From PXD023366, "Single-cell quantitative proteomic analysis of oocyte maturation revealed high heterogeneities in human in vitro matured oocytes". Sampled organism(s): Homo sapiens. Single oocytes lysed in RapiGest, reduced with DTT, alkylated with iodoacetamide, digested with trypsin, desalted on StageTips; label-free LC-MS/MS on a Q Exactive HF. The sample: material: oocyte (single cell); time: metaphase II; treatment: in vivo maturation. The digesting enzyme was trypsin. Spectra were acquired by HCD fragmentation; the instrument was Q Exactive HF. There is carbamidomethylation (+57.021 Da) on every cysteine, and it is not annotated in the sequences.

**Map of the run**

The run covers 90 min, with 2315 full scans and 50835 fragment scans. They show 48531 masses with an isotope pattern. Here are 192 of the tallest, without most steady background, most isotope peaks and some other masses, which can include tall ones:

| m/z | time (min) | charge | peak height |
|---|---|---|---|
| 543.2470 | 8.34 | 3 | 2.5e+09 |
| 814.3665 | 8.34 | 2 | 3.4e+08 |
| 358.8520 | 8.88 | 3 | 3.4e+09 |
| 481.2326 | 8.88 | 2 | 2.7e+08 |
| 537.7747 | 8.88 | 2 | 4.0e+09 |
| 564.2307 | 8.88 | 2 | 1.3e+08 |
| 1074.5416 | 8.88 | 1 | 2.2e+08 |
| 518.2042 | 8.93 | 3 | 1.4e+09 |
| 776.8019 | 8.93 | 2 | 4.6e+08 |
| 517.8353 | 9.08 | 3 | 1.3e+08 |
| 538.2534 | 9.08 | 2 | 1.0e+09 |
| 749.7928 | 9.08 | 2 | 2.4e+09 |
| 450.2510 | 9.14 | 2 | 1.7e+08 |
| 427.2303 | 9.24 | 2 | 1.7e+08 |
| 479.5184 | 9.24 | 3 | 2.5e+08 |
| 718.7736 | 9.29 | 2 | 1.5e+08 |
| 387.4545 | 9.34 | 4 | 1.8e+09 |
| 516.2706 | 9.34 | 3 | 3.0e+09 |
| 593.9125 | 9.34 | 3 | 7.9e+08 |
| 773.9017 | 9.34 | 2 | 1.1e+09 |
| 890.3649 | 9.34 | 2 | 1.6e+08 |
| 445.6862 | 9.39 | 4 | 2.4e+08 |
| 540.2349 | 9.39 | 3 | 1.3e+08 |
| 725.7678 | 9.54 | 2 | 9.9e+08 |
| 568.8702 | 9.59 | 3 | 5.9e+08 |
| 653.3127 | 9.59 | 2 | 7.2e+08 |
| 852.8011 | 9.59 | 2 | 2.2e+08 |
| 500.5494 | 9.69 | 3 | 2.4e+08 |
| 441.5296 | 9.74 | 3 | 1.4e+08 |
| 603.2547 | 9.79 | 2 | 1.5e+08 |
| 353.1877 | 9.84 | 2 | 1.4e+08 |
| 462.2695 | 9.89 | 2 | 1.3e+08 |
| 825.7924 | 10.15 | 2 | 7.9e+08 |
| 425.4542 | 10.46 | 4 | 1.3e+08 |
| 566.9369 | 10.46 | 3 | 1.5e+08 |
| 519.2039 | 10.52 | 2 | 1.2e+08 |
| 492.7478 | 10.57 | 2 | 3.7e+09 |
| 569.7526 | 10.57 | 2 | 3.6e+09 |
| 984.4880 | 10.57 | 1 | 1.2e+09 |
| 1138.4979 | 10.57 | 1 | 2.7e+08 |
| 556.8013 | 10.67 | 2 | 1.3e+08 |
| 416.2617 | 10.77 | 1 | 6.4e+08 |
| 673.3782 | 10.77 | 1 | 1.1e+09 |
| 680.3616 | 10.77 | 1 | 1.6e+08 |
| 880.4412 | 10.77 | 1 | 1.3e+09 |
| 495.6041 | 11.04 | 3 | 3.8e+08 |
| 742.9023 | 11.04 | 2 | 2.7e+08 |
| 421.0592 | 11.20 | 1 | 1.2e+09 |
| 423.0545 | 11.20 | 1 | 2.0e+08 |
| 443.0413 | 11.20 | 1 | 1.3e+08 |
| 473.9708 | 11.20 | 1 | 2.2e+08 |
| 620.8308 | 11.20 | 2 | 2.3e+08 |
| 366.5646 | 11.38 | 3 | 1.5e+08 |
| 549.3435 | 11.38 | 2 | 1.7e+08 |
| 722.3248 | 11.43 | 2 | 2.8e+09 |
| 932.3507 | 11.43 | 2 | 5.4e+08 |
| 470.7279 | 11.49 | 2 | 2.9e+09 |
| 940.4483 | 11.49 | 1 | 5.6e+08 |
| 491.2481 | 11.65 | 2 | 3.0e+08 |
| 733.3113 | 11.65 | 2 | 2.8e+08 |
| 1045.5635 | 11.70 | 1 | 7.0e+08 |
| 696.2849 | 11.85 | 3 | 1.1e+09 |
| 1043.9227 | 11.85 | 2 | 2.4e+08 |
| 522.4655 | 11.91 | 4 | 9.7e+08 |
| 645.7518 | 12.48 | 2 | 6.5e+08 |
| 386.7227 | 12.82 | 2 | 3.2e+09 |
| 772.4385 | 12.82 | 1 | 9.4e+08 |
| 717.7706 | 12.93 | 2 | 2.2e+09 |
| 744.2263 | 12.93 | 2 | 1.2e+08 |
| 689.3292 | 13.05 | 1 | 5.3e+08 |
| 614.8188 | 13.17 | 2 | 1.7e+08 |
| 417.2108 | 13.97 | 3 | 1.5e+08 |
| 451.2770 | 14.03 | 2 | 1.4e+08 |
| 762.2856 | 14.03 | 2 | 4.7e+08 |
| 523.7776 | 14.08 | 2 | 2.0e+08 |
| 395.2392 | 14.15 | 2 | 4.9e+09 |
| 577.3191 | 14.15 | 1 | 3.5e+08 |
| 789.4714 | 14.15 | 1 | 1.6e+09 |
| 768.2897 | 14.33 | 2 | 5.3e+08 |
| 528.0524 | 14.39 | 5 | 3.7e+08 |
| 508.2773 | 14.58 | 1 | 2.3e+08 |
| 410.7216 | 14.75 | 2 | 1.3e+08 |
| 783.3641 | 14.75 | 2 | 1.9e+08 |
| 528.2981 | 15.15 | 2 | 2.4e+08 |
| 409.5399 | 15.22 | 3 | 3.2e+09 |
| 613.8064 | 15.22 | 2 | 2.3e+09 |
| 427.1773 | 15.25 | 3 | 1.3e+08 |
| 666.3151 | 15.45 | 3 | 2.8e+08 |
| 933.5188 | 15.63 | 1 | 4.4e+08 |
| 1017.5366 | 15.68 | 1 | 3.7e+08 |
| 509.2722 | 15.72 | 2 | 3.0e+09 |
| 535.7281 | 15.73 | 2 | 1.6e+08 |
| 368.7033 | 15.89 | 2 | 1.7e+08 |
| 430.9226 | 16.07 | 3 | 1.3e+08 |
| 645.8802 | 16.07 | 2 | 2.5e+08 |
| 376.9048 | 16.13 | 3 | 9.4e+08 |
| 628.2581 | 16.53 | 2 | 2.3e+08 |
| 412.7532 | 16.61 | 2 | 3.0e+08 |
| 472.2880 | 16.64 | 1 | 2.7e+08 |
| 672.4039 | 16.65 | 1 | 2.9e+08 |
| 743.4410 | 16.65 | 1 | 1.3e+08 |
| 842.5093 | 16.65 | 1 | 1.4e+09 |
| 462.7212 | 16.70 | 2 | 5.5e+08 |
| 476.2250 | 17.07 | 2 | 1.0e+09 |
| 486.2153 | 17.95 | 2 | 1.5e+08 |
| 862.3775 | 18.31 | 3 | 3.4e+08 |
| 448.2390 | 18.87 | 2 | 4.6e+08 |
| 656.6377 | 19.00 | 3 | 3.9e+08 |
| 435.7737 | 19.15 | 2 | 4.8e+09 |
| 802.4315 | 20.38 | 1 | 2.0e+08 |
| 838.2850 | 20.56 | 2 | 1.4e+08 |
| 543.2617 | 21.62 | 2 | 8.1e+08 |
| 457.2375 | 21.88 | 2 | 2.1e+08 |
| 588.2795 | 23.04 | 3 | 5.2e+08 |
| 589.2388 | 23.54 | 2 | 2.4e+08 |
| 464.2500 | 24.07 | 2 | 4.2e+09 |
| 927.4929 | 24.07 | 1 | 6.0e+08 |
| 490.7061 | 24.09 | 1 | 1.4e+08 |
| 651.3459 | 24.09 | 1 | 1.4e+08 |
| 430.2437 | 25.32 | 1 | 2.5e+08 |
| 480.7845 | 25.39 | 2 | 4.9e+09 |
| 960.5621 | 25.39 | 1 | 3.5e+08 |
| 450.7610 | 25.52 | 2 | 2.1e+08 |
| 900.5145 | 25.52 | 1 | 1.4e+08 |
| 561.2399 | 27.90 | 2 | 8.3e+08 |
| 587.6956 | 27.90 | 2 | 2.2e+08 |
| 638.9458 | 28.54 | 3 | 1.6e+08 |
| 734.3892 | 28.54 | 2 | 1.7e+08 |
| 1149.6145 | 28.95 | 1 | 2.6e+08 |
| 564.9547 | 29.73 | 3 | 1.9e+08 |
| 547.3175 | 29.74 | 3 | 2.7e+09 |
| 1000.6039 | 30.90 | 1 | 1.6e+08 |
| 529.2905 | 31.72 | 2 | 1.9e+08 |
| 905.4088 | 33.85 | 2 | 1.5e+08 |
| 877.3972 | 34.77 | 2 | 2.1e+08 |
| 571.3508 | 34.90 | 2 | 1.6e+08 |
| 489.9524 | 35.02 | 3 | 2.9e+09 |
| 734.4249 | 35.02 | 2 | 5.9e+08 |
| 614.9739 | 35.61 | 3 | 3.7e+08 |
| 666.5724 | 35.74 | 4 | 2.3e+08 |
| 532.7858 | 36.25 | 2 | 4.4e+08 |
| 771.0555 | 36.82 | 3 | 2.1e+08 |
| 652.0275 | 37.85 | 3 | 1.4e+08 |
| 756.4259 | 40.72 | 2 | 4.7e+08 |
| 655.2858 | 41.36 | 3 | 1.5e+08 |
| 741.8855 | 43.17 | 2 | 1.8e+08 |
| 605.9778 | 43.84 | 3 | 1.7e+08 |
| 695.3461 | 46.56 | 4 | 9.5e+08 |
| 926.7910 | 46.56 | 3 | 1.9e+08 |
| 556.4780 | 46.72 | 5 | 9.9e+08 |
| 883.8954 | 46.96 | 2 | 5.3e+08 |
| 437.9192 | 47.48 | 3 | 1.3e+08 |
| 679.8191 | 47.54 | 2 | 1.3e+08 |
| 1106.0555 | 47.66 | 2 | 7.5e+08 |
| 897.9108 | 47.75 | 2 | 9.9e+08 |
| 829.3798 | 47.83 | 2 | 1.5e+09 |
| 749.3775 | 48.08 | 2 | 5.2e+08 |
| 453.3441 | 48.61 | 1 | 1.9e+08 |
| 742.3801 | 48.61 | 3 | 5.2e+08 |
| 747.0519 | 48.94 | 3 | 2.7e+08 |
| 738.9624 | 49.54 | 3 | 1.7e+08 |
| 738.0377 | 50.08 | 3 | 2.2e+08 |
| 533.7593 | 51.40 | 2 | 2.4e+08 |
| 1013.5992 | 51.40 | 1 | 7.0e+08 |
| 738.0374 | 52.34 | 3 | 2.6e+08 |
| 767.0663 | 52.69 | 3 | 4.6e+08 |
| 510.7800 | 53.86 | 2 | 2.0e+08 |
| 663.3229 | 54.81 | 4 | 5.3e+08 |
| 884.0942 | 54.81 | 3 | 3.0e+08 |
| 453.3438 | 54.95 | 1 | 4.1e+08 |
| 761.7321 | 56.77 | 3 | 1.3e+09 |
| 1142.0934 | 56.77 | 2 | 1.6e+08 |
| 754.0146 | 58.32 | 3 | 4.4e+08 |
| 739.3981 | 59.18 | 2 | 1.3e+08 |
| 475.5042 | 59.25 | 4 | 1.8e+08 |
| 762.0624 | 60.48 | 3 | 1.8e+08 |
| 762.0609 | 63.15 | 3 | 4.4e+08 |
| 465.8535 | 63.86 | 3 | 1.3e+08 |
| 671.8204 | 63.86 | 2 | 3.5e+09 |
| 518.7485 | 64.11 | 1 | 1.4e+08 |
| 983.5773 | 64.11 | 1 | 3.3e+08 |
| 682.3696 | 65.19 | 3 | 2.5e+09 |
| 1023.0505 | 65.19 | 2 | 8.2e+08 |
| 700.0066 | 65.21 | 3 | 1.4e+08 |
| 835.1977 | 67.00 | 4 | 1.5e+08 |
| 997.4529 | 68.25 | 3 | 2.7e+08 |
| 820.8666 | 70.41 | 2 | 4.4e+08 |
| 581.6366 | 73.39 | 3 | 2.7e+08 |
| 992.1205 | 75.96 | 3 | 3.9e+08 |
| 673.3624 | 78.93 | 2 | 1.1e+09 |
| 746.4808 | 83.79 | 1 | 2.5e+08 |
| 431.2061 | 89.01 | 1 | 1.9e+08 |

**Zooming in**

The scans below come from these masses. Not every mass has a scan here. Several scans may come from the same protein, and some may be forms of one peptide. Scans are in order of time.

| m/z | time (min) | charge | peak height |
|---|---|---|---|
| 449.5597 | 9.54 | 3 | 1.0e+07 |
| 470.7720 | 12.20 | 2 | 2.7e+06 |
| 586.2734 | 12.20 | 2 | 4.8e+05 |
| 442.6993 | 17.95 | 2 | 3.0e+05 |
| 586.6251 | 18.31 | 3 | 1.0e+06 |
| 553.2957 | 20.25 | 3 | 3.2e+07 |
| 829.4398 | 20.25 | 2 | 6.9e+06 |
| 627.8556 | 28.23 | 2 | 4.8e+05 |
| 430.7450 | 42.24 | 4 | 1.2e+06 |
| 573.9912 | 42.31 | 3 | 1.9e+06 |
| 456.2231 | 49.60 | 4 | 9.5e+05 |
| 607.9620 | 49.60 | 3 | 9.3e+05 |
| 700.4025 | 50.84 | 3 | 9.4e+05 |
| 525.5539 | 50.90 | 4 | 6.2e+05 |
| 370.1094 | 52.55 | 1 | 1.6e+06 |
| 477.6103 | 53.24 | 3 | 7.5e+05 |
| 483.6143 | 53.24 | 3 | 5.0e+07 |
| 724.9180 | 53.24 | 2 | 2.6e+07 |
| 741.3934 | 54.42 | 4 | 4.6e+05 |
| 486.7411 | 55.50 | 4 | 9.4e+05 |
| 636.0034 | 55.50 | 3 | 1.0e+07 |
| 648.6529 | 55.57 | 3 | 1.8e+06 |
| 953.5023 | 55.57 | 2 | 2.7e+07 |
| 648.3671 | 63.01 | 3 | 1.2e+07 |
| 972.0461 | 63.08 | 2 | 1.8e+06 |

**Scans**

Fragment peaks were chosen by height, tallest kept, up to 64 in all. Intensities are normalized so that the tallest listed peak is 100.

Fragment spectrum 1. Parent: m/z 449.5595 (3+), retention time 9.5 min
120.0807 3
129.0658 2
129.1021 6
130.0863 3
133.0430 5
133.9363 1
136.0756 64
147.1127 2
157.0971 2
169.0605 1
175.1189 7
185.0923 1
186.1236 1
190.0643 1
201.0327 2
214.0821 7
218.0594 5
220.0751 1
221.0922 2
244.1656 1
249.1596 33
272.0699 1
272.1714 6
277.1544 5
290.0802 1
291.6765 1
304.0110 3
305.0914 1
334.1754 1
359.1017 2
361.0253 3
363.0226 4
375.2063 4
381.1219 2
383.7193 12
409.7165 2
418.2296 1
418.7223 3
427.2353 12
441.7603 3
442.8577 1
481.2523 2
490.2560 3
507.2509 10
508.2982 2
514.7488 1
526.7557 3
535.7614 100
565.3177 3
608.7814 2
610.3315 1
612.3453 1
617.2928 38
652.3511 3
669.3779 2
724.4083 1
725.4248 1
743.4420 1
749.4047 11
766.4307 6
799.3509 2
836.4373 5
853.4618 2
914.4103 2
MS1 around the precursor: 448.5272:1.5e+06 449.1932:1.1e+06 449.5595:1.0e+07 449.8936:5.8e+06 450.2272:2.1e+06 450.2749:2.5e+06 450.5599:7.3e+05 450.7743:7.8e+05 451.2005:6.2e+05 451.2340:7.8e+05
What each peak is:
- 175.1189: y1
- 272.1714: y2
- 291.6765: y5^2
- 669.3779: y6
- 766.4307: y7
- 383.7193: y7^2
- 853.4618: y8
- 427.2353: y8^2
- 507.2509: y9^2
- 535.7614: y10^2
- 617.2928: y11^2
- 277.1544: b2
- 334.1754: b3
- 508.2982: y4-NH3
- 565.3177: y5-NH3
- 652.3511: y6-NH3
- 749.4047: y7-NH3
- 375.2063: y7-NH3^2
- 836.4373: y8-NH3
- 418.2296: y8-H2O^2
- 418.7223: y8-NH3^2
- 526.7557: y10-H2O^2
- 608.7814: y11-NH3^2
- 249.1596: a2
- 157.0971: int. SP-CO
- 185.0923: int. SP
- 190.0643: int. GC-CO
- 218.0594: int. GC
- 221.0922: int. YG
- 305.0914: int. GCS
- 381.1219: int. YGC
- 133.0430: immonium C(cam)
- 136.0756: immonium Y
Best match: LYGCSPSGPRPR - 99%

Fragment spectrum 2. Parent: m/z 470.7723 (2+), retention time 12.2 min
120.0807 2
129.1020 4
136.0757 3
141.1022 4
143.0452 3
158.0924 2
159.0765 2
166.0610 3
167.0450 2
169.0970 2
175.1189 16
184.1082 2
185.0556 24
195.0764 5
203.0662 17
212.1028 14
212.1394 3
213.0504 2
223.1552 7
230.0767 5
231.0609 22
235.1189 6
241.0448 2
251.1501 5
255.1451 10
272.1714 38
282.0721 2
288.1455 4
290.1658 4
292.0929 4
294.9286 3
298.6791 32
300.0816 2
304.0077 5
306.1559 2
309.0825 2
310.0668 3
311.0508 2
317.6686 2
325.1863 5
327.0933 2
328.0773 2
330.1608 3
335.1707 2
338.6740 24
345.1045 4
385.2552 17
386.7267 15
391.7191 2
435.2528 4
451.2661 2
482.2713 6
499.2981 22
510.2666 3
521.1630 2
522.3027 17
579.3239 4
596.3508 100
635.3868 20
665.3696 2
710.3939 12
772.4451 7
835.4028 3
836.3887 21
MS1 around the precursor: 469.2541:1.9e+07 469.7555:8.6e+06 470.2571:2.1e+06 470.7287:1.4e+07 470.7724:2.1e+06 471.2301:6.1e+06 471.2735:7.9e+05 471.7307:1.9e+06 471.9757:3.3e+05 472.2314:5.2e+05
What each peak is:
- 175.1189: y1
- 451.2661: y3
- 522.3027: y4
- 635.3868: y5
- 772.4451: y6
- 386.7267: y6^2
- 435.2528: y7^2
- 169.0970: b2
- 306.1559: b3
- 158.0924: y1-NH3
- 288.1455: b3-H2O
- 141.1022: a2
- 136.0757: immonium Y
Best match: APHLAYLR - 99%
Probable second peptide in the scan: DDNPNLPR, charge 2, m/z 470.73; its peaks: b2 231.0609, y2 272.1714, b3 345.1045, y3 385.2552, y4 499.2981, y5 596.3508, y6 710.3939

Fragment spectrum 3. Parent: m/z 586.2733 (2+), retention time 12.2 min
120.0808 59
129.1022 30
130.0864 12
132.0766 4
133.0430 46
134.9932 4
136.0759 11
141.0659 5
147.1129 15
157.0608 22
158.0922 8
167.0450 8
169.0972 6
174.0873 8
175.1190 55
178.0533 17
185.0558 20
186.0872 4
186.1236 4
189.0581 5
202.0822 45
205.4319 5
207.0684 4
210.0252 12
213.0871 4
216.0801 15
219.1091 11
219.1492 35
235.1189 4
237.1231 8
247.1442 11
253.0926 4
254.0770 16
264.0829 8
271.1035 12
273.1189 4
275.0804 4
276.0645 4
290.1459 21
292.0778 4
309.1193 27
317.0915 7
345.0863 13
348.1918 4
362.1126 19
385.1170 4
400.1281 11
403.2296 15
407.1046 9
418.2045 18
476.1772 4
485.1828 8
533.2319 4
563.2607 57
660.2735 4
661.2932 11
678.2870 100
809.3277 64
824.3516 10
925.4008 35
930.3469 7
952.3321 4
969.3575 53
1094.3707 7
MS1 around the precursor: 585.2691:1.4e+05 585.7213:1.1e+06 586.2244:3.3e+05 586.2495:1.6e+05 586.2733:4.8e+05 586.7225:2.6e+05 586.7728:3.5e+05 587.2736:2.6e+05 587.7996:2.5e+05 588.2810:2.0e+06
What each peak is:
- 290.1459: y2
- 418.2045: y3
- 533.2319: y4
- 661.2932: y5
- 824.3516: y6
- 925.4008: y7
- 247.1442: b2
- 348.1918: b3
- 273.1189: y2-NH3
- 219.1492: a2
- 120.0808: immonium F
- 136.0759: immonium Y
Best match: FVTYQDQRD - 90%

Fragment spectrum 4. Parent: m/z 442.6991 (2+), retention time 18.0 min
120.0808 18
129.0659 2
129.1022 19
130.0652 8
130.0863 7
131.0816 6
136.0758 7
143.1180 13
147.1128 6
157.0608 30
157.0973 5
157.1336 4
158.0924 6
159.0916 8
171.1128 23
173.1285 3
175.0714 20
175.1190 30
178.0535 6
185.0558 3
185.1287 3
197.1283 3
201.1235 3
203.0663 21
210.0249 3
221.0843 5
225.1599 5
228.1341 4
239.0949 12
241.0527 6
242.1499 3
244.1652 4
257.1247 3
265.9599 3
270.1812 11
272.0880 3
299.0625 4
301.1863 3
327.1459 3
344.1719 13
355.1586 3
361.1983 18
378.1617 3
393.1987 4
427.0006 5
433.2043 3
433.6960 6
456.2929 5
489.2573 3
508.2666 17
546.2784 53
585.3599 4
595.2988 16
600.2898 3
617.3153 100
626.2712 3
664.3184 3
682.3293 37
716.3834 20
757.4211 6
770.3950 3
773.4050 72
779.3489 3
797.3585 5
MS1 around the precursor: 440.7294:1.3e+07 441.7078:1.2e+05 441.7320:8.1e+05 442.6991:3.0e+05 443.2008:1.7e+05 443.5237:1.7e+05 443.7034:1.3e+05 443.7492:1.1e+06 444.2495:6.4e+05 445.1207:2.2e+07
What each peak is:
- 175.1190: y1
- 361.1983: y2
- 508.2666: y3
- 595.2988: y4
- 682.3293: y5
- 797.3585: y6
- 203.0663: b2
- 158.0924: y1-NH3
- 344.1719: y2-NH3
- 664.3184: y5-H2O
- 779.3489: y6-H2O
- 185.0558: b2-H2O
- 272.0880: b3-H2O
- 175.0714: a2
- 433.6960: prec-H2O^2
- 120.0808: immonium F
- 159.0916: immonium W
Best match: SDSSFWR - 99%

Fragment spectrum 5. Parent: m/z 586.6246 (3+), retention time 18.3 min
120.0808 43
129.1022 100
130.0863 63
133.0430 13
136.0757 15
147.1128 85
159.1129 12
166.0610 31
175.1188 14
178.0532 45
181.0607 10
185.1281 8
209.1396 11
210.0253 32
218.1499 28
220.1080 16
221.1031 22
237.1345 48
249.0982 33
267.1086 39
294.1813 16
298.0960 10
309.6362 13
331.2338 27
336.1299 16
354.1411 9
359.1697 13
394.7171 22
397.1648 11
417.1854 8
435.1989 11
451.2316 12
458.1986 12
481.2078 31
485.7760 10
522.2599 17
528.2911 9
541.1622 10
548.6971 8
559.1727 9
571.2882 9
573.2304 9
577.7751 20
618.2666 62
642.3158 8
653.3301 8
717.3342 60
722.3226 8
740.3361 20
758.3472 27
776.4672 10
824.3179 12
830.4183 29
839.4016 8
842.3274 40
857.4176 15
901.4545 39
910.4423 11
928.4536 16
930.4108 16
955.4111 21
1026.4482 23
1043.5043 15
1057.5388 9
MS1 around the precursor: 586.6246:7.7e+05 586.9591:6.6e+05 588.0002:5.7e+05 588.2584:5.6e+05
What each peak is:
- 147.1128: y1
- 481.2078: y4
- 618.2666: y5
- 309.6362: y5^2
- 717.3342: y6
- 359.1697: y6^2
- 830.4183: y7
- 901.4545: y8
- 451.2316: y8^2
- 1057.5388: y10
- 653.3301: y12^2
- 267.1086: b2
- 354.1411: b3
- 758.3472: b7
- 857.4176: b8
- 928.4536: b9
- 129.1022: y1-H2O
- 130.0863: y1-NH3
- 571.2882: y11-NH3^2
- 249.0982: b2-H2O
- 336.1299: b3-H2O
- 435.1989: b4-H2O
- 740.3361: b7-H2O
- 839.4016: b8-H2O
- 910.4423: b9-H2O
- 185.1281: int. AI
- 209.1396: int. VH-CO
- 237.1345: int. VH
- 298.0960: int. HC
- 397.1648: int. VHC
- 120.0808: immonium F
- 133.0430: immonium C(cam)
Best match: EHSVFTGVAIVHCSSK - 99%

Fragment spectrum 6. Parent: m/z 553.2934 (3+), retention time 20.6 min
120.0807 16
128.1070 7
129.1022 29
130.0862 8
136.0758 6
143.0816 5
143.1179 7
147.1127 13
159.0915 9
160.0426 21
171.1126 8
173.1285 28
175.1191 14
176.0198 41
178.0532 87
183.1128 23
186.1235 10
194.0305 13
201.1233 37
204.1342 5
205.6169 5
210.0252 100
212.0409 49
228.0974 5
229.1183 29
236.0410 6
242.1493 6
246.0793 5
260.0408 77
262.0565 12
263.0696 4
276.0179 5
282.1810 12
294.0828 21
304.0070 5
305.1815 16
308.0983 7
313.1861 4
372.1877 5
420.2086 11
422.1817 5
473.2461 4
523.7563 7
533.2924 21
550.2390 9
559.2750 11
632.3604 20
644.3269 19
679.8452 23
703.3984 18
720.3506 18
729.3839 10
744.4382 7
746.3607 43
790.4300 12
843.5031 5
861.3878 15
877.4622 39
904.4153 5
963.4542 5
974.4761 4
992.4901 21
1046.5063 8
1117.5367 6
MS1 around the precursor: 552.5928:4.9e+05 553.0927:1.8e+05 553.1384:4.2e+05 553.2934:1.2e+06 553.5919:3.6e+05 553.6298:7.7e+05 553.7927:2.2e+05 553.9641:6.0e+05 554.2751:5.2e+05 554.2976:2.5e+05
What each peak is:
- 175.1191: y1
- 422.1817: y3
- 550.2390: y4
- 746.3607: y6
- 861.3878: y7
- 1046.5063: y9
- 523.7563: y9^2
- 1117.5367: y10
- 559.2750: y10^2
- 644.3269: y12^2
- 679.8452: y13^2
- 729.3839: y14^2
- 201.1233: b2
- 183.1128: b2-H2O
- 282.1810: b3-H2O
- 173.1285: a2
- 242.1493: int. AGL
- 313.1861: int. AGLA
- 372.1877: int. AGKD
Best match: VTVAGLAGKDPVQCSR - 99%

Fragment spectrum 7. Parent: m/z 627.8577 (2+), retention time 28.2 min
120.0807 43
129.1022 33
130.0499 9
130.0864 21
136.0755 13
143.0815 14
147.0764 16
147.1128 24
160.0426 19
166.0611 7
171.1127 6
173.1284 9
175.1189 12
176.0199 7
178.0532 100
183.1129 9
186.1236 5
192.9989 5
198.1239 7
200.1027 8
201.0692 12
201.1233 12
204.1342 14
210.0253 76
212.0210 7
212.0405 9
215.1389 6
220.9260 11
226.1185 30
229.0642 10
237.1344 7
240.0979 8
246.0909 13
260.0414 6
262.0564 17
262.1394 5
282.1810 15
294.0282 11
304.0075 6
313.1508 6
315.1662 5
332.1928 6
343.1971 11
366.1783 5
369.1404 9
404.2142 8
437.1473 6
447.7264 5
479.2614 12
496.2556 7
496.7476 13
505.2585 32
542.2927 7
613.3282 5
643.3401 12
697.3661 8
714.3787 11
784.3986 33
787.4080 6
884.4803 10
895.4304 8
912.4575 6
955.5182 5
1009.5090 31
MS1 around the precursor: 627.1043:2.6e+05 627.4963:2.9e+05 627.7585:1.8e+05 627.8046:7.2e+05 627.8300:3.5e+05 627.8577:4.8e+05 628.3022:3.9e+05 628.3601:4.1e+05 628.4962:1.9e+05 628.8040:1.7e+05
Against scan 6, this peptide measures about 403.16 Da lighter. Shared peaks include that scan's b2. Shifted by that mass: that scan's y4 to 147.0764 (y1 here), y6 to 343.1971 (y3 here), y9 to 643.3401 (y6 here), y10 to 714.3787 (y7 here).
What each peak is:
- 147.0764: y1
- 343.1971: y3
- 643.3401: y6
- 714.3787: y7
- 884.4803: y9
- 955.5182: y10
- 201.1233: b2
- 130.0499: y1-NH3
- 183.1129: b2-H2O
- 282.1810: b3-H2O
- 173.1284: a2
Best match: VTVAGLAGKDPVQ - 90%

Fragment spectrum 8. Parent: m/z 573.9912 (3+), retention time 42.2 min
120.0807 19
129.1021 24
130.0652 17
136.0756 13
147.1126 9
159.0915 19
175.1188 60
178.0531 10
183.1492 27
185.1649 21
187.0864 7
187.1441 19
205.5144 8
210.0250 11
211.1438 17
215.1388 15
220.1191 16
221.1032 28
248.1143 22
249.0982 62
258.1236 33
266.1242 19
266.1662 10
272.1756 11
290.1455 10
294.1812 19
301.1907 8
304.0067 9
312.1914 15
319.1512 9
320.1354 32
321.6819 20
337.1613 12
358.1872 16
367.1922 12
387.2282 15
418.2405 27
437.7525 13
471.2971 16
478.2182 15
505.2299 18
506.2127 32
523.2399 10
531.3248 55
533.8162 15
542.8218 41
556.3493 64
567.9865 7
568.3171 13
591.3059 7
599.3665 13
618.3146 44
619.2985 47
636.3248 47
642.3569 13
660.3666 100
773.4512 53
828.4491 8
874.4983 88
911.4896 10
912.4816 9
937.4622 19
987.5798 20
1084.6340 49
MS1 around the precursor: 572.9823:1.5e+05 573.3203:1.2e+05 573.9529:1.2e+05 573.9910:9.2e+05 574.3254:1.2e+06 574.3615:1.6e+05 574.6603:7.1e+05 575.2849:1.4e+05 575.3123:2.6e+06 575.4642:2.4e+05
What each peak is:
- 175.1188: y1
- 290.1455: y2
- 418.2405: y3
- 531.3248: y4
- 266.1662: y4^2
- 660.3666: y5
- 773.4512: y6
- 387.2282: y6^2
- 874.4983: y7
- 437.7525: y7^2
- 987.5798: y8
- 1084.6340: y9
- 542.8218: y9^2
- 599.3665: y10^2
- 266.1242: b2
- 337.1613: b3
- 523.2399: b4
- 636.3248: b5
- 367.1922: b6^2
- 642.3569: y5-H2O
- 321.6819: y5-H2O^2
- 533.8162: y9-H2O^2
- 248.1143: b2-H2O
- 249.0982: b2-NH3
- 319.1512: b3-H2O
- 320.1354: b3-NH3
- 505.2299: b4-H2O
- 506.2127: b4-NH3
- 618.3146: b5-H2O
- 619.2985: b5-NH3
- 358.1872: b6-H2O^2
- 828.4491: b7-H2O
- 567.9865: prec-H2O^3
- 568.3171: prec-NH3^3
- 183.1492: int. LP-CO
- 187.1441: int. LT-CO
- 211.1438: int. LP
- 215.1388: int. LT
- 258.1236: int. AW
- 294.1812: int. PLT-H2O
- 312.1914: int. PLT
- 159.0915: immonium W
Best match: QHAWLPLTIEIKDR - 99%

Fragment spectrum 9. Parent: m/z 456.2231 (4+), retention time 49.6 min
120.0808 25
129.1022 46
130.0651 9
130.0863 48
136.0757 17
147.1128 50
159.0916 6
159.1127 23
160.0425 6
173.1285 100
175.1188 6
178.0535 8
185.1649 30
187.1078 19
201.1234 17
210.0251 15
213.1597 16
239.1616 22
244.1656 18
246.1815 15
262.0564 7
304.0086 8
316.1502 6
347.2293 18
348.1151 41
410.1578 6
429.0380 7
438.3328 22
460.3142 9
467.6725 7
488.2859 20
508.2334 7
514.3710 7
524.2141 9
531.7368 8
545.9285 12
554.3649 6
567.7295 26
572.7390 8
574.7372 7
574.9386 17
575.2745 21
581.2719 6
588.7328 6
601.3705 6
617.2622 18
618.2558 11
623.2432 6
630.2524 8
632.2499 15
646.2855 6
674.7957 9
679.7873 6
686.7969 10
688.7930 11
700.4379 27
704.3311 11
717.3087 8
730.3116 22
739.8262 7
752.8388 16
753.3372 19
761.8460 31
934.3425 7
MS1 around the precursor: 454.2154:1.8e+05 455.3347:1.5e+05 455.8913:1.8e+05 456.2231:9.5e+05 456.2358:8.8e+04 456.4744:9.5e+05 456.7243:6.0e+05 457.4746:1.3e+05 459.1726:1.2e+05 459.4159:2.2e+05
What each peak is:
- 147.1128: y1
- 246.1815: y2
- 347.2293: y3
- 460.3142: y4
- 761.8460: y13^2
- 508.2334: y13^3
- 545.9285: y14^3
- 574.9386: y15^3
- 187.1078: b2
- 617.2622: b11^2
- 129.1022: y1-H2O
- 130.0863: y1-NH3
- 752.8388: y13-H2O^2
- 753.3372: y13-NH3^2
- 159.1127: a2
- 120.0808: immonium F
- 575.2745: y15^3 13C
Best match: VSLDVNHFAPDELTVK with a calcium ion in place of two protons (+37.947 Da); the site is not settled - 90%

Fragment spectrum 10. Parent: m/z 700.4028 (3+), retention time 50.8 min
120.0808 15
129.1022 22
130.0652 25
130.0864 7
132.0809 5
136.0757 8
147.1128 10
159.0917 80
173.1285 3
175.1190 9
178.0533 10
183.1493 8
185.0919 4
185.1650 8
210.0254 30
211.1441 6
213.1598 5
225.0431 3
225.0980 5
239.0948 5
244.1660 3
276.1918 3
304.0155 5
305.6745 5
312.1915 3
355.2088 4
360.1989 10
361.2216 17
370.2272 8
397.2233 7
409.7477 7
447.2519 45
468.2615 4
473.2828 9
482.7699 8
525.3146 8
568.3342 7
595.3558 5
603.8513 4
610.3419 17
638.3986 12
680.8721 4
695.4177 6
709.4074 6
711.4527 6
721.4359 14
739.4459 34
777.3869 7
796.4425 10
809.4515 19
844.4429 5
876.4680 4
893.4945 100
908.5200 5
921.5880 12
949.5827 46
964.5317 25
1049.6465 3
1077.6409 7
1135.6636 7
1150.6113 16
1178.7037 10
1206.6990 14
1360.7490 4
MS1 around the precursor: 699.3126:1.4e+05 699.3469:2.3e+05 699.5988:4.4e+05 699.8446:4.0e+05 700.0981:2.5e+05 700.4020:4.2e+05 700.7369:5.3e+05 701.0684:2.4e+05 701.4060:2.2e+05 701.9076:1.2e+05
What each peak is:
- 175.1190: y1
- 360.1989: y3
- 473.2828: y4
- 610.3419: y5
- 305.6745: y5^2
- 709.4074: y6
- 355.2088: y6^2
- 796.4425: y7
- 893.4945: y8
- 447.2519: y8^2
- 964.5317: y9
- 482.7699: y9^2
- 1150.6113: y10
- 1360.7490: y12
- 680.8721: y12^2
- 525.3146: b5
- 638.3986: b6
- 739.4459: b7
- 370.2272: b7^2
- 949.5827: b9
- 1135.6636: b10
- 568.3342: b10^2
- 1206.6990: b11
- 603.8513: b11^2
- 876.4680: y8-NH3
- 721.4359: b7-H2O
- 361.2216: b7-H2O^2
- 409.7477: b8-H2O^2
- 711.4527: a7
- 921.5880: a9
- 1178.7037: a11
- 183.1493: int. LP-CO
- 185.0919: int. PS
- 211.1441: int. LP
- 312.1915: int. LPT
- 397.2233: int. PLW
- 468.2615: int. PLWA
- 159.0917: immonium W
Best match: RGLPTITPLWAPSVHIGQR - 99%

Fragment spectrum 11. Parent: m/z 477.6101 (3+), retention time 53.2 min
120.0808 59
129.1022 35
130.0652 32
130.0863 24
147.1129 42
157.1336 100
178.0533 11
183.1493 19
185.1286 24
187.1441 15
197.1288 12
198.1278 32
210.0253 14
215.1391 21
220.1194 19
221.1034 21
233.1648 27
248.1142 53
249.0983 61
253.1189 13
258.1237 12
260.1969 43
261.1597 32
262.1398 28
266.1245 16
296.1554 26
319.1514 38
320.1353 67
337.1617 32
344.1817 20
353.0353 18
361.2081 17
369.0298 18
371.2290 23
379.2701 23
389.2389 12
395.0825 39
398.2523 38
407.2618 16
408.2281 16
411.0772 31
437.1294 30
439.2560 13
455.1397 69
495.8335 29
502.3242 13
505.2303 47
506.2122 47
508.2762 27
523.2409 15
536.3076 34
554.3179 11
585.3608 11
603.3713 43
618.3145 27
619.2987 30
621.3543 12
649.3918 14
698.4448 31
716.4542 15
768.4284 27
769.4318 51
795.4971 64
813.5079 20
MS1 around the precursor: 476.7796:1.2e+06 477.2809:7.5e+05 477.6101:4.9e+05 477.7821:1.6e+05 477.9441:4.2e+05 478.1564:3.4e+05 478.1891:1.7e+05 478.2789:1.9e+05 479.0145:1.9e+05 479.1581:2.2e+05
What each peak is: nothing assigned
Best match: none found

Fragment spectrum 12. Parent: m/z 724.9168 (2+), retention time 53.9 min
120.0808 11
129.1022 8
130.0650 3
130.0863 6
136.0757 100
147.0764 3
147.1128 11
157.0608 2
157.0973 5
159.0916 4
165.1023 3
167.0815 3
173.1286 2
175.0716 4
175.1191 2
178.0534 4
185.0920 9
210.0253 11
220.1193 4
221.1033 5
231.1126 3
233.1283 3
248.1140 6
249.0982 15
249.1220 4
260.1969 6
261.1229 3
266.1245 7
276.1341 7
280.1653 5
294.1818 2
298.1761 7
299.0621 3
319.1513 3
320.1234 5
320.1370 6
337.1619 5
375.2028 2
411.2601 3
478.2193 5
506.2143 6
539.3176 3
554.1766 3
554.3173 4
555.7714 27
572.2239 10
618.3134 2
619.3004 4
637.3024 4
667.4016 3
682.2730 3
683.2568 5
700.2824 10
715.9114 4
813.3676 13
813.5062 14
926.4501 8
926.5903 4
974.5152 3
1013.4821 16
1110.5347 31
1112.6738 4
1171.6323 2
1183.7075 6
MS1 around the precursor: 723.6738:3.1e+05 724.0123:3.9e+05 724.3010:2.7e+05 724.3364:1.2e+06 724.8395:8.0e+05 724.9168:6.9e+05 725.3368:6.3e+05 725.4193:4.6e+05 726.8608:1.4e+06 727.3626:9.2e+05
Against scan 8, the neutral mass is about 271.13 Da lighter. Shared peaks include that scan's b2 and b3. Shifted by that mass: scan 8's y3 to 147.1128 (y1 here), y4 to 260.1969 (y2 here), y9 to 813.5062 (y7 here).
What each peak is:
- 147.1128: y1
- 260.1969: y2
- 813.5062: y7
- 926.5903: y8
- 1112.6738: y9
- 1183.7075: y10
- 266.1245: b2
- 337.1619: b3
- 129.1022: y1-H2O
- 130.0863: y1-NH3
- 248.1140: b2-H2O
- 249.0982: b2-NH3
- 319.1513: b3-H2O
- 320.1370: b3-NH3
- 506.2143: b4-NH3
- 618.3134: b5-H2O
- 619.3004: b5-NH3
- 1171.6323: b10-H2O
- 715.9114: prec-H2O^2
- 554.3173: int. PLTIE
- 667.4016: int. PLTIEI
- 159.0916: immonium W
Best match: QHAWLPLTIEIK - 99%

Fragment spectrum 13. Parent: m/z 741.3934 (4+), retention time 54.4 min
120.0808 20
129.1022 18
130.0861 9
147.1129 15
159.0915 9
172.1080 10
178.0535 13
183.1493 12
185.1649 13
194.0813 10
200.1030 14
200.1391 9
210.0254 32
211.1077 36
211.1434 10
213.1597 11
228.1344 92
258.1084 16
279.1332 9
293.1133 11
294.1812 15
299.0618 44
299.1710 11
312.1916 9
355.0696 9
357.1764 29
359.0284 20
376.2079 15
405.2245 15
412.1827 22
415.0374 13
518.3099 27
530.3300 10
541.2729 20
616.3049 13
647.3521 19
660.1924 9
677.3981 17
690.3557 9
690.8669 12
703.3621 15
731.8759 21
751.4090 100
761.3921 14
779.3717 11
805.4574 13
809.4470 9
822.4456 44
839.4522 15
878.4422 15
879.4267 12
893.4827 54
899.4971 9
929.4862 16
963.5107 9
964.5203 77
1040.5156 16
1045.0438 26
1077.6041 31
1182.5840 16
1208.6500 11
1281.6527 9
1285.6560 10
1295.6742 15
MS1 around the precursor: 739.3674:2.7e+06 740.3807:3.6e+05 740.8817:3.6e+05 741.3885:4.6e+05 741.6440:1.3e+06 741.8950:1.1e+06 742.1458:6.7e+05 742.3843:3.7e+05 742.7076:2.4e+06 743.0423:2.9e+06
What each peak is:
- 147.1129: y1
- 541.2729: y4
- 751.4090: y6
- 376.2079: y6^2
- 822.4456: y7
- 893.4827: y8
- 964.5203: y9
- 1077.6041: y10
- 1208.6500: y11
- 1295.6742: y12
- 839.4522: y16^2
- 1045.0438: y20^2
- 228.1344: b2
- 357.1764: b3
- 761.3921: b7
- 1285.6560: b12
- 129.1022: y1-H2O
- 130.0861: y1-NH3
- 211.1077: b2-NH3
- 200.1391: a2
- 183.1493: int. IP-CO
- 211.1434: int. IP
- 258.1084: int. QE
- 294.1812: int. PLT-H2O
- 312.1916: int. PLT
- 405.2245: int. PAVH
- 412.1827: int. PGQE
- 518.3099: int. PAVHI
Best match: VQEPAVHIPGQEPLTASMLAAAPLHEQK - 99%

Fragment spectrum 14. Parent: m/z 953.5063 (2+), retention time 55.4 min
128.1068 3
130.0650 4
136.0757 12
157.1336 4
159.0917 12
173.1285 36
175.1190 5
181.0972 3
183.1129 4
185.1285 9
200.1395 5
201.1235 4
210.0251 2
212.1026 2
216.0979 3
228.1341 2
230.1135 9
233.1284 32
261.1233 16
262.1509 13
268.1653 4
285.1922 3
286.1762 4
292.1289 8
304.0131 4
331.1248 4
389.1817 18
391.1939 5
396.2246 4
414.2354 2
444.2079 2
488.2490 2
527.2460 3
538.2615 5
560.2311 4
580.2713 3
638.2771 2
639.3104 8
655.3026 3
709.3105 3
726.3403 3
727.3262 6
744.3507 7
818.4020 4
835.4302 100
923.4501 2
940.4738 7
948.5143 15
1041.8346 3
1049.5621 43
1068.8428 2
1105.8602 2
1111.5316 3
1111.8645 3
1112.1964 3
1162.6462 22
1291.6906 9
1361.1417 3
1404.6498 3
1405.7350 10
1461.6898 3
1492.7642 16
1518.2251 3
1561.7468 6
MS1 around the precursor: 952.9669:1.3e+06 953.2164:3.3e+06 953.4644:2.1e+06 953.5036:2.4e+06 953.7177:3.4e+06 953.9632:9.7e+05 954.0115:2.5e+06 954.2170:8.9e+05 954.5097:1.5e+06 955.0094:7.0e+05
What each peak is:
- 175.1190: y1
- 262.1509: y2
- 391.1939: y3
- 538.2615: y4
- 639.3104: y5
- 835.4302: y7
- 948.5143: y8
- 1049.5621: y9
- 1162.6462: y10
- 1291.6906: y11
- 1405.7350: y12
- 1492.7642: y13
- 185.1285: b2
- 286.1762: b3
- 414.2354: b4
- 744.3507: b7
- 818.4020: y7-NH3
- 268.1653: b3-H2O
- 396.2246: b4-H2O
- 726.3403: b7-H2O
- 727.3262: b7-NH3
- 940.4738: b9-H2O
- 157.1336: a2
- 173.1285: int. VT-CO
- 183.1129: int. VT-H2O
- 201.1235: int. VT
- 212.1026: int. TQ-H2O
- 216.0979: int. QS
- 230.1135: int. TQ
- 331.1248: int. SNE
- 444.2079: int. SNEI
Best match: LATQSNEITIPVTFESR - 90%

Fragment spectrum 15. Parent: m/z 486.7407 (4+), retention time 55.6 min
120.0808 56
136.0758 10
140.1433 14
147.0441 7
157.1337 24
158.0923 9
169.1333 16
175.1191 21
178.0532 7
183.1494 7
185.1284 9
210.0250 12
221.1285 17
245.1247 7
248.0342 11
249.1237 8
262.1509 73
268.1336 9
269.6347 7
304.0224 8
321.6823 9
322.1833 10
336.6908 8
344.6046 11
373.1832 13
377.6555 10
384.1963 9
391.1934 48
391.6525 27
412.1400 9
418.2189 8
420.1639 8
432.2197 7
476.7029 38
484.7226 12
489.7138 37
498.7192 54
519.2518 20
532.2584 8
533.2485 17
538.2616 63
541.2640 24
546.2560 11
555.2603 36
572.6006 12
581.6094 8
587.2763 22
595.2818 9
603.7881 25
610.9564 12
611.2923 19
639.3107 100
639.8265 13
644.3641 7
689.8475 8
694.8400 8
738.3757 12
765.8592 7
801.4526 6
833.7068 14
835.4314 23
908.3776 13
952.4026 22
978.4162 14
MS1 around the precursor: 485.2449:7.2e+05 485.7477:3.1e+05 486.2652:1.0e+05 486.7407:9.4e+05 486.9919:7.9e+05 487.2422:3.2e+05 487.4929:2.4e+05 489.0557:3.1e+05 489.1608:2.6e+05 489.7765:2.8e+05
Compared with scan 14, the neutral mass is about 37.94 Da heavier. Shared peaks include that scan's b2, y1, y2, y3, y4, y5 and y7.
What each peak is:
- 175.1191: y1
- 262.1509: y2
- 391.1934: y3
- 538.2616: y4
- 269.6347: y4^2
- 639.3107: y5
- 738.3757: y6
- 835.4314: y7
- 418.2189: y7^2
- 765.8592: y13^2
- 185.1284: b2
- 158.0923: y1-NH3
- 245.1247: y2-NH3
- 373.1832: y3-H2O
- 978.4162: b9-H2O
- 157.1337: a2
- 221.1285: int. TF-CO
- 249.1237: int. TF
- 120.0808: immonium F
Best match: LATQSNEITIPVTFESR and a calcium ion in place of two protons (+37.947 Da), position not fixed by the fragments - 90%

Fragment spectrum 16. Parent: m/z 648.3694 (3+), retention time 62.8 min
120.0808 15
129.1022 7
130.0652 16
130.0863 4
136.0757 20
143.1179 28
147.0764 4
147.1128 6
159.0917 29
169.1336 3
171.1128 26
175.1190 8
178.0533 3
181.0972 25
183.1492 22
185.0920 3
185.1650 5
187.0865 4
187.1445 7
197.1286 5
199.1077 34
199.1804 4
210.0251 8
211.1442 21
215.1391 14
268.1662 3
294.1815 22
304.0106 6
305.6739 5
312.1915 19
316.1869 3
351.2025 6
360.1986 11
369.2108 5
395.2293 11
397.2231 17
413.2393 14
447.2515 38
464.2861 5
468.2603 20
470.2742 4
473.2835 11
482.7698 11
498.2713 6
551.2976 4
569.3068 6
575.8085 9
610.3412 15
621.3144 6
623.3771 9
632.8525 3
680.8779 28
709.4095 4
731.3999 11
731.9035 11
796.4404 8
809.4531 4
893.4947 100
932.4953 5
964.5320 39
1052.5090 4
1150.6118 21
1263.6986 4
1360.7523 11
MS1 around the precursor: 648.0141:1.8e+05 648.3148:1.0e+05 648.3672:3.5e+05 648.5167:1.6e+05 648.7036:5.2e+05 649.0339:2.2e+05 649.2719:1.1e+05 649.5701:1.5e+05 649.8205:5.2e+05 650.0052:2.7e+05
Relative to scan 10, this peptide measures about 156.10 Da lighter. The peaks in common include that scan's y7, y8, y8^2, y9, y9^2, y10, y12 and y12^2. Moved by the same mass: scan 10's b5 to 369.2108 (b4 here).
What each peak is:
- 175.1190: y1
- 360.1986: y3
- 473.2835: y4
- 610.3412: y5
- 305.6739: y5^2
- 709.4095: y6
- 796.4404: y7
- 893.4947: y8
- 447.2515: y8^2
- 964.5320: y9
- 482.7698: y9^2
- 1150.6118: y10
- 575.8085: y10^2
- 1263.6986: y11
- 1360.7523: y12
- 680.8779: y12^2
- 731.3999: y13^2
- 171.1128: b2
- 268.1662: b3
- 369.2108: b4
- 351.2025: b4-H2O
- 464.2861: b5-H2O
- 143.1179: a2
- 181.0972: int. PT-H2O
- 183.1492: int. LP-CO
- 185.0920: int. PS
- 187.1445: int. TI-CO
- 197.1286: int. TI-H2O
- 199.1077: int. PT
- 211.1442: int. LP
- 215.1391: int. TI
- 294.1815: int. LPT-H2O
- 312.1915: int. LPT
- 316.1869: int. TIT
- 397.2231: int. PLW
- 413.2393: int. PTIT
- 468.2603: int. PLWA
- 498.2713: int. TPLW
- 623.3771: int. PTITPL
- 159.0917: immonium W
- 731.9035: y13^2 13C
Best match: GLPTITPLWAPSVHIGQR - 99%

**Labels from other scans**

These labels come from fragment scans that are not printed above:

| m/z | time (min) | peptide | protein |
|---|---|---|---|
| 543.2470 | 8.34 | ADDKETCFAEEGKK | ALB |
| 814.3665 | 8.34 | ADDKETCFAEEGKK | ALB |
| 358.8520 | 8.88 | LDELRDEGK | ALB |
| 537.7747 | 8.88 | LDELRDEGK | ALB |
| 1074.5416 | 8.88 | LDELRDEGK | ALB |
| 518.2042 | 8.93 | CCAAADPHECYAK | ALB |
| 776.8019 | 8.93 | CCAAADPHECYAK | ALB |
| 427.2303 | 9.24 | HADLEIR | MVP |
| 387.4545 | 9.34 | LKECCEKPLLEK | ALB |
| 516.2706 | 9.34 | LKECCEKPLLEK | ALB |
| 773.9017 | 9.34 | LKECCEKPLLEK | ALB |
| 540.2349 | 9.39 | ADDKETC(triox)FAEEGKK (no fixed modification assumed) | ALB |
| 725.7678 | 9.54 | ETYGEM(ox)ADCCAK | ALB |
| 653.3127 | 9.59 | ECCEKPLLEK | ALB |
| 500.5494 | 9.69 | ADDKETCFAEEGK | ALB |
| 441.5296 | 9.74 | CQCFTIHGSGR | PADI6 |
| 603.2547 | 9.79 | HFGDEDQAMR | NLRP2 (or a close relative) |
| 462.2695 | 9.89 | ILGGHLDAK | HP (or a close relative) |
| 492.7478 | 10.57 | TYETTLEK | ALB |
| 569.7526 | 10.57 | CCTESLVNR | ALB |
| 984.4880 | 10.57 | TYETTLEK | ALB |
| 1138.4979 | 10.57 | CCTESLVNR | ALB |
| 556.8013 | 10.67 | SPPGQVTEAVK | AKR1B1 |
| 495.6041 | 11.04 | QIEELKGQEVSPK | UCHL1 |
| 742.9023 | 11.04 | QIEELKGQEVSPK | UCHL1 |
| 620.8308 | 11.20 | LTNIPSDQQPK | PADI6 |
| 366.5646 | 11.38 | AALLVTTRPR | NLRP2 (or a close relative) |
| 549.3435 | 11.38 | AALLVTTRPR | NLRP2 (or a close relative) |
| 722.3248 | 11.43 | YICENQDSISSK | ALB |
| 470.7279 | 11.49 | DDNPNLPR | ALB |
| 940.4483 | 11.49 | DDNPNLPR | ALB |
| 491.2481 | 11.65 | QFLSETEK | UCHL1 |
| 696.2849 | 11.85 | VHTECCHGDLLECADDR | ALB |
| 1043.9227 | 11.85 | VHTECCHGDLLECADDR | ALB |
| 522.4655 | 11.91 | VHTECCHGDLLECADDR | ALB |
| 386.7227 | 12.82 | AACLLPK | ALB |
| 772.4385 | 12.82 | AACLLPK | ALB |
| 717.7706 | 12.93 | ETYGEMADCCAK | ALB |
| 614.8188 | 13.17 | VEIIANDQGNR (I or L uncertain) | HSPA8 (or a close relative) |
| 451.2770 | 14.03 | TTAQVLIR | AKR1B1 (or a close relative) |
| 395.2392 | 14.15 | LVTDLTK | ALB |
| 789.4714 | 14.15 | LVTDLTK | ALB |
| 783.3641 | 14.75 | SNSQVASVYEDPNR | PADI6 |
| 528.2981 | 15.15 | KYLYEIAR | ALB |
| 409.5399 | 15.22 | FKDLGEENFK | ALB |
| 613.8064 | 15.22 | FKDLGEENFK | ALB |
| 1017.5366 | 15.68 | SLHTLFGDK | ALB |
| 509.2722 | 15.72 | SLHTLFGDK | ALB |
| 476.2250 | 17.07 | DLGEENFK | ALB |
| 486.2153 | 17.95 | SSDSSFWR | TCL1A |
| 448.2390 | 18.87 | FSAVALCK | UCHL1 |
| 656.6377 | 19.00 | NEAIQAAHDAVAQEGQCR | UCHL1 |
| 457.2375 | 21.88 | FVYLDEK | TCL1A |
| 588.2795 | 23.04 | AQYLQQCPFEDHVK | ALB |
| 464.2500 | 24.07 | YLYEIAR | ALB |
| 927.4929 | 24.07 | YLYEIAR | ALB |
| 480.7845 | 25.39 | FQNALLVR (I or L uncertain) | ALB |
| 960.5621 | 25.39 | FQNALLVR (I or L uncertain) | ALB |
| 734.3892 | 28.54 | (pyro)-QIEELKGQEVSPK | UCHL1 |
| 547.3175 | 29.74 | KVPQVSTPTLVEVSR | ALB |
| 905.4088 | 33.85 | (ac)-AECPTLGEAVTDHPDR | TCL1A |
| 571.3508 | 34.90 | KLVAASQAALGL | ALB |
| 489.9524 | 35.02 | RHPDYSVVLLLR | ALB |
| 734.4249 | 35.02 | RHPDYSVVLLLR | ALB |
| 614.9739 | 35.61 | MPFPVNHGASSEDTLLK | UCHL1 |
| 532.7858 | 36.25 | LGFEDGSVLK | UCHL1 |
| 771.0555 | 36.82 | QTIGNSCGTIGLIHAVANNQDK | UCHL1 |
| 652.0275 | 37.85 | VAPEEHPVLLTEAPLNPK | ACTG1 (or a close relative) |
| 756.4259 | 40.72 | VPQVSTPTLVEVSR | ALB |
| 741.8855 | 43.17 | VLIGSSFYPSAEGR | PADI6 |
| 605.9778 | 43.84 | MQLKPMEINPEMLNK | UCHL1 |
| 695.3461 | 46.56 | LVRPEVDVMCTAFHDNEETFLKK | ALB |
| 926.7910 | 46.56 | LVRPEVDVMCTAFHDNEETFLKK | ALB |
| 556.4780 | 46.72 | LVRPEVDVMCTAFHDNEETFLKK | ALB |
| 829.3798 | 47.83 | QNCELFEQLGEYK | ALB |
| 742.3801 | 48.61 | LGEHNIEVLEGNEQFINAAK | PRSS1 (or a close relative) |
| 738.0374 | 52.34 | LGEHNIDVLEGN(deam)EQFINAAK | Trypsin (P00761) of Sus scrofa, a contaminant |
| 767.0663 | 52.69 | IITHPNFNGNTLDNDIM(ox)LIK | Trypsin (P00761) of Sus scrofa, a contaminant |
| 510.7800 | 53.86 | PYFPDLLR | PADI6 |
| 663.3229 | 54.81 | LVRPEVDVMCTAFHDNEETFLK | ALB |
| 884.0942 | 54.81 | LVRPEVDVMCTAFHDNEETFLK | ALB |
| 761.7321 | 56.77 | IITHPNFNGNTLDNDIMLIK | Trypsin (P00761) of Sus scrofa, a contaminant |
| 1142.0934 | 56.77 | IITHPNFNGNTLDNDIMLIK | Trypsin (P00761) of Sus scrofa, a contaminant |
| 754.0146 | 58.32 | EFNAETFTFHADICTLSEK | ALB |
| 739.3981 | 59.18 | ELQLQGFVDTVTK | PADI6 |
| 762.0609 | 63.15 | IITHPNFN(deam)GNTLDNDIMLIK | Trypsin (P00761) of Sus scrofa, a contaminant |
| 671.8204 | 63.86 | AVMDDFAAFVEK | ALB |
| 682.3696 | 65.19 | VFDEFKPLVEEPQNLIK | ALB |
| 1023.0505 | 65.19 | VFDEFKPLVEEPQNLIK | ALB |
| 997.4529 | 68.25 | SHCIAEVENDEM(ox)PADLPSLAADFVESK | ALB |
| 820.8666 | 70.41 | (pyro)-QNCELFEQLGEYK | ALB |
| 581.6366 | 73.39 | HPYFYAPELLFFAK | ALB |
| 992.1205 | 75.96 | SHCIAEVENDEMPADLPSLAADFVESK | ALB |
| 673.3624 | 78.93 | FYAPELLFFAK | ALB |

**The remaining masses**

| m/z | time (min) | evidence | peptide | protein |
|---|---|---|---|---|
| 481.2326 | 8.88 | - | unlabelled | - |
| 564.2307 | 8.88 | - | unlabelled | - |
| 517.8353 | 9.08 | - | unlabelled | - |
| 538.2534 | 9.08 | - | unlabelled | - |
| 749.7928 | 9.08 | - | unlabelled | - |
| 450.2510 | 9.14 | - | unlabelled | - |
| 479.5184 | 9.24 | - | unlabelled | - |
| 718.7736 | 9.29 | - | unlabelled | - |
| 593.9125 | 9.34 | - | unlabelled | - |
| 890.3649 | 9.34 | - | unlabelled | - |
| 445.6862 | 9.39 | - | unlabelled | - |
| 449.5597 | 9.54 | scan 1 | LYGCSPSGPRPR | ASTL |
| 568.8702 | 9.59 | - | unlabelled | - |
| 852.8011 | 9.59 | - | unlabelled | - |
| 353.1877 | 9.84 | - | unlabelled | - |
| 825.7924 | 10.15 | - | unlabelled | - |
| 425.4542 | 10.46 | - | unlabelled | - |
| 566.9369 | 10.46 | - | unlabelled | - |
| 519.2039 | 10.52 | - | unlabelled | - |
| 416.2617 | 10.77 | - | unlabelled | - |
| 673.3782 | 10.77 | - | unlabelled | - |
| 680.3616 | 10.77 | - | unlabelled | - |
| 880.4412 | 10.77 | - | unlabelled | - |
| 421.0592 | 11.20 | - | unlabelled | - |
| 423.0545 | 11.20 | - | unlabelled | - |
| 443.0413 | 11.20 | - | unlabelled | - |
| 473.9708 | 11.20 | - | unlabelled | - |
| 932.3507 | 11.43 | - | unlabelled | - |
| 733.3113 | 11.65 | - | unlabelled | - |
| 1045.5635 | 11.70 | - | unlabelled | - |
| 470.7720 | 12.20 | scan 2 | APHLAYLR | ACAT2 |
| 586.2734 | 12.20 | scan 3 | FVTYQDQRD | ASTL |
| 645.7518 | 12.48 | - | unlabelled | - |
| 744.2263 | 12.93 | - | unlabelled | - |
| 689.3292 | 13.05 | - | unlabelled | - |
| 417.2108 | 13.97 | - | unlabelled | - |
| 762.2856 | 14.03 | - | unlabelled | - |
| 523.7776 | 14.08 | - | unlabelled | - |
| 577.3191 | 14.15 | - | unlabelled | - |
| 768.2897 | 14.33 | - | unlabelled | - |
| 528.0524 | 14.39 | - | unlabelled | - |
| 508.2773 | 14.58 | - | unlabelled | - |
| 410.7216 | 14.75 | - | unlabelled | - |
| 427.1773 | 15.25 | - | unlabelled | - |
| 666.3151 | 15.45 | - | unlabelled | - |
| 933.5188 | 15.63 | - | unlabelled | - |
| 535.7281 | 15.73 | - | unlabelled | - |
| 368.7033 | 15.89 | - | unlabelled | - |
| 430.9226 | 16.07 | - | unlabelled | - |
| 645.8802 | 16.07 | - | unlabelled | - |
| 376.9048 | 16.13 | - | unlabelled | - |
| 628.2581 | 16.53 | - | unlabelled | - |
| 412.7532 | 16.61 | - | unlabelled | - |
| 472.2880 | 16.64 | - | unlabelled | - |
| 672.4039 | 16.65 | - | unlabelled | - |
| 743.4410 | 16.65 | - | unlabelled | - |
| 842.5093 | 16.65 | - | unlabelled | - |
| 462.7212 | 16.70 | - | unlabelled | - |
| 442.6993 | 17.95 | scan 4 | SDSSFWR | TCL1A |
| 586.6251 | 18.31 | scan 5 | EHSVFTGVAIVHCSSK | ASMTL |
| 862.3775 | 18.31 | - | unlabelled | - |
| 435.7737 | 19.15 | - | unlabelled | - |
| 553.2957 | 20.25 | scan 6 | VTVAGLAGKDPVQCSR | PARK7 |
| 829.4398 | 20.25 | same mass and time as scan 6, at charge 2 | VTVAGLAGKDPVQCSR | PARK7 |
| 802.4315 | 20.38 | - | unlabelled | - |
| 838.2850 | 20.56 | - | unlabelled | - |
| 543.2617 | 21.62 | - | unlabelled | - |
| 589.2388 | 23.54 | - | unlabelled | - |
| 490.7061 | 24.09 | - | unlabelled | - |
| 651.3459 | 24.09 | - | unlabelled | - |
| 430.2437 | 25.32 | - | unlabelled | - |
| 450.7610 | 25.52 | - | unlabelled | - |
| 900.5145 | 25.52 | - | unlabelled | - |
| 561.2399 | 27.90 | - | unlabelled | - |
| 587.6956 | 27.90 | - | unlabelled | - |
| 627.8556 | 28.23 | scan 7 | VTVAGLAGKDPVQ | PARK7 |
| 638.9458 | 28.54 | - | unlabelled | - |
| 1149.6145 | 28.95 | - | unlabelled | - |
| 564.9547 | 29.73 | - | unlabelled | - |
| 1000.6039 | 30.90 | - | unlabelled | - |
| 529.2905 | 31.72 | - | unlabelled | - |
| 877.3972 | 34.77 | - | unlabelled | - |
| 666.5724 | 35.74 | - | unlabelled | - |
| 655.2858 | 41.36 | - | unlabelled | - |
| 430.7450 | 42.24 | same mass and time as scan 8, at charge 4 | QHAWLPLTIEIKDR | TCL1A |
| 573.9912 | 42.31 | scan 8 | QHAWLPLTIEIKDR | TCL1A |
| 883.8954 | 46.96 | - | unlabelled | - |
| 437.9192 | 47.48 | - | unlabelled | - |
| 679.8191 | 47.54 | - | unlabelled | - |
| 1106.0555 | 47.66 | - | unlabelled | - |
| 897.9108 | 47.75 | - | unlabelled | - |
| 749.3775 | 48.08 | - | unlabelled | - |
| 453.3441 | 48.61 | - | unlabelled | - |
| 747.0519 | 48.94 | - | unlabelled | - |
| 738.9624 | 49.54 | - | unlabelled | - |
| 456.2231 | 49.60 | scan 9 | VSLDVNHFAPDELTVK + a calcium ion in place of two protons (+37.947 Da) (site open) | HSPB1 |
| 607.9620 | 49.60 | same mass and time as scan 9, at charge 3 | VSLDVNHFAPDELTVK + a calcium ion in place of two protons (+37.947 Da) (site open) | HSPB1 |
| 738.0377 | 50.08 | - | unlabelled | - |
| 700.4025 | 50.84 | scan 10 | RGLPTITPLWAPSVHIGQR | ASTL |
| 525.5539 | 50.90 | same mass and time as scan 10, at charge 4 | RGLPTITPLWAPSVHIGQR | ASTL |
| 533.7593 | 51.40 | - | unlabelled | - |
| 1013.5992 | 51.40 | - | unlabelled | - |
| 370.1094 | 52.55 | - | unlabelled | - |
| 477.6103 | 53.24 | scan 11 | unlabelled | - |
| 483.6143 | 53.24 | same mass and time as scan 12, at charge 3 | QHAWLPLTIEIK | TCL1A |
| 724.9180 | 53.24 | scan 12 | QHAWLPLTIEIK | TCL1A |
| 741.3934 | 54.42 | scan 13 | VQEPAVHIPGQEPLTASMLAAAPLHEQK | PABPC1L |
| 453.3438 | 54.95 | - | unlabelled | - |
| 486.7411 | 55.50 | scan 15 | LATQSNEITIPVTFESR and a calcium ion in place of two protons (+37.947 Da), position not fixed by the fragments | HSPB1 |
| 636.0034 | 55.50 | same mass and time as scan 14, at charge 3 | LATQSNEITIPVTFESR | HSPB1 |
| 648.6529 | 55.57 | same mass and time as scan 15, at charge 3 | LATQSNEITIPVTFESR with a calcium ion in place of two protons (+37.947 Da) (unlocalised) | HSPB1 |
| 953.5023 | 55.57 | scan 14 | LATQSNEITIPVTFESR | HSPB1 |
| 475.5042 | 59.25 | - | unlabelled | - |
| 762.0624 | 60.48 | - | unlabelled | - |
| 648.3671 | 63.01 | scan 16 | GLPTITPLWAPSVHIGQR | ASTL |
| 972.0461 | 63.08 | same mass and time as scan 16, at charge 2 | GLPTITPLWAPSVHIGQR | ASTL |
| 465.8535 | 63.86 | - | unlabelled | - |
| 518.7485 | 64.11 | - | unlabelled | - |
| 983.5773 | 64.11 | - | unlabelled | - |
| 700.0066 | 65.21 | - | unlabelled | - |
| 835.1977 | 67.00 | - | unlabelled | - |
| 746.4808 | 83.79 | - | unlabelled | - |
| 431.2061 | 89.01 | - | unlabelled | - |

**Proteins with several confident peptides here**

- Scans 1, 3, 10 and 16: 4 peptides of Astacin-like metalloendopeptidase (ASTL, Q6HA08). These scans cover residues 135-143, 246-264 and 278-289 of its 431 residues.
- Scans 4, 8 and 12: 3 peptides of T-cell leukemia/lymphoma protein 1A (TCL1A, P56279). These scans cover residues 31-44 and 87-93 of its 114 residues.
- Scans 6 and 7: 2 peptides of Parkinson disease protein 7 (PARK7, Q99497). These scans cover residues 33-48 of its 189 residues.
- Scans 9, 14 and 15: 2 peptides of Heat shock protein beta-1 (HSPB1, P04792). These scans cover residues 97-112 and 172-188 of its 205 residues.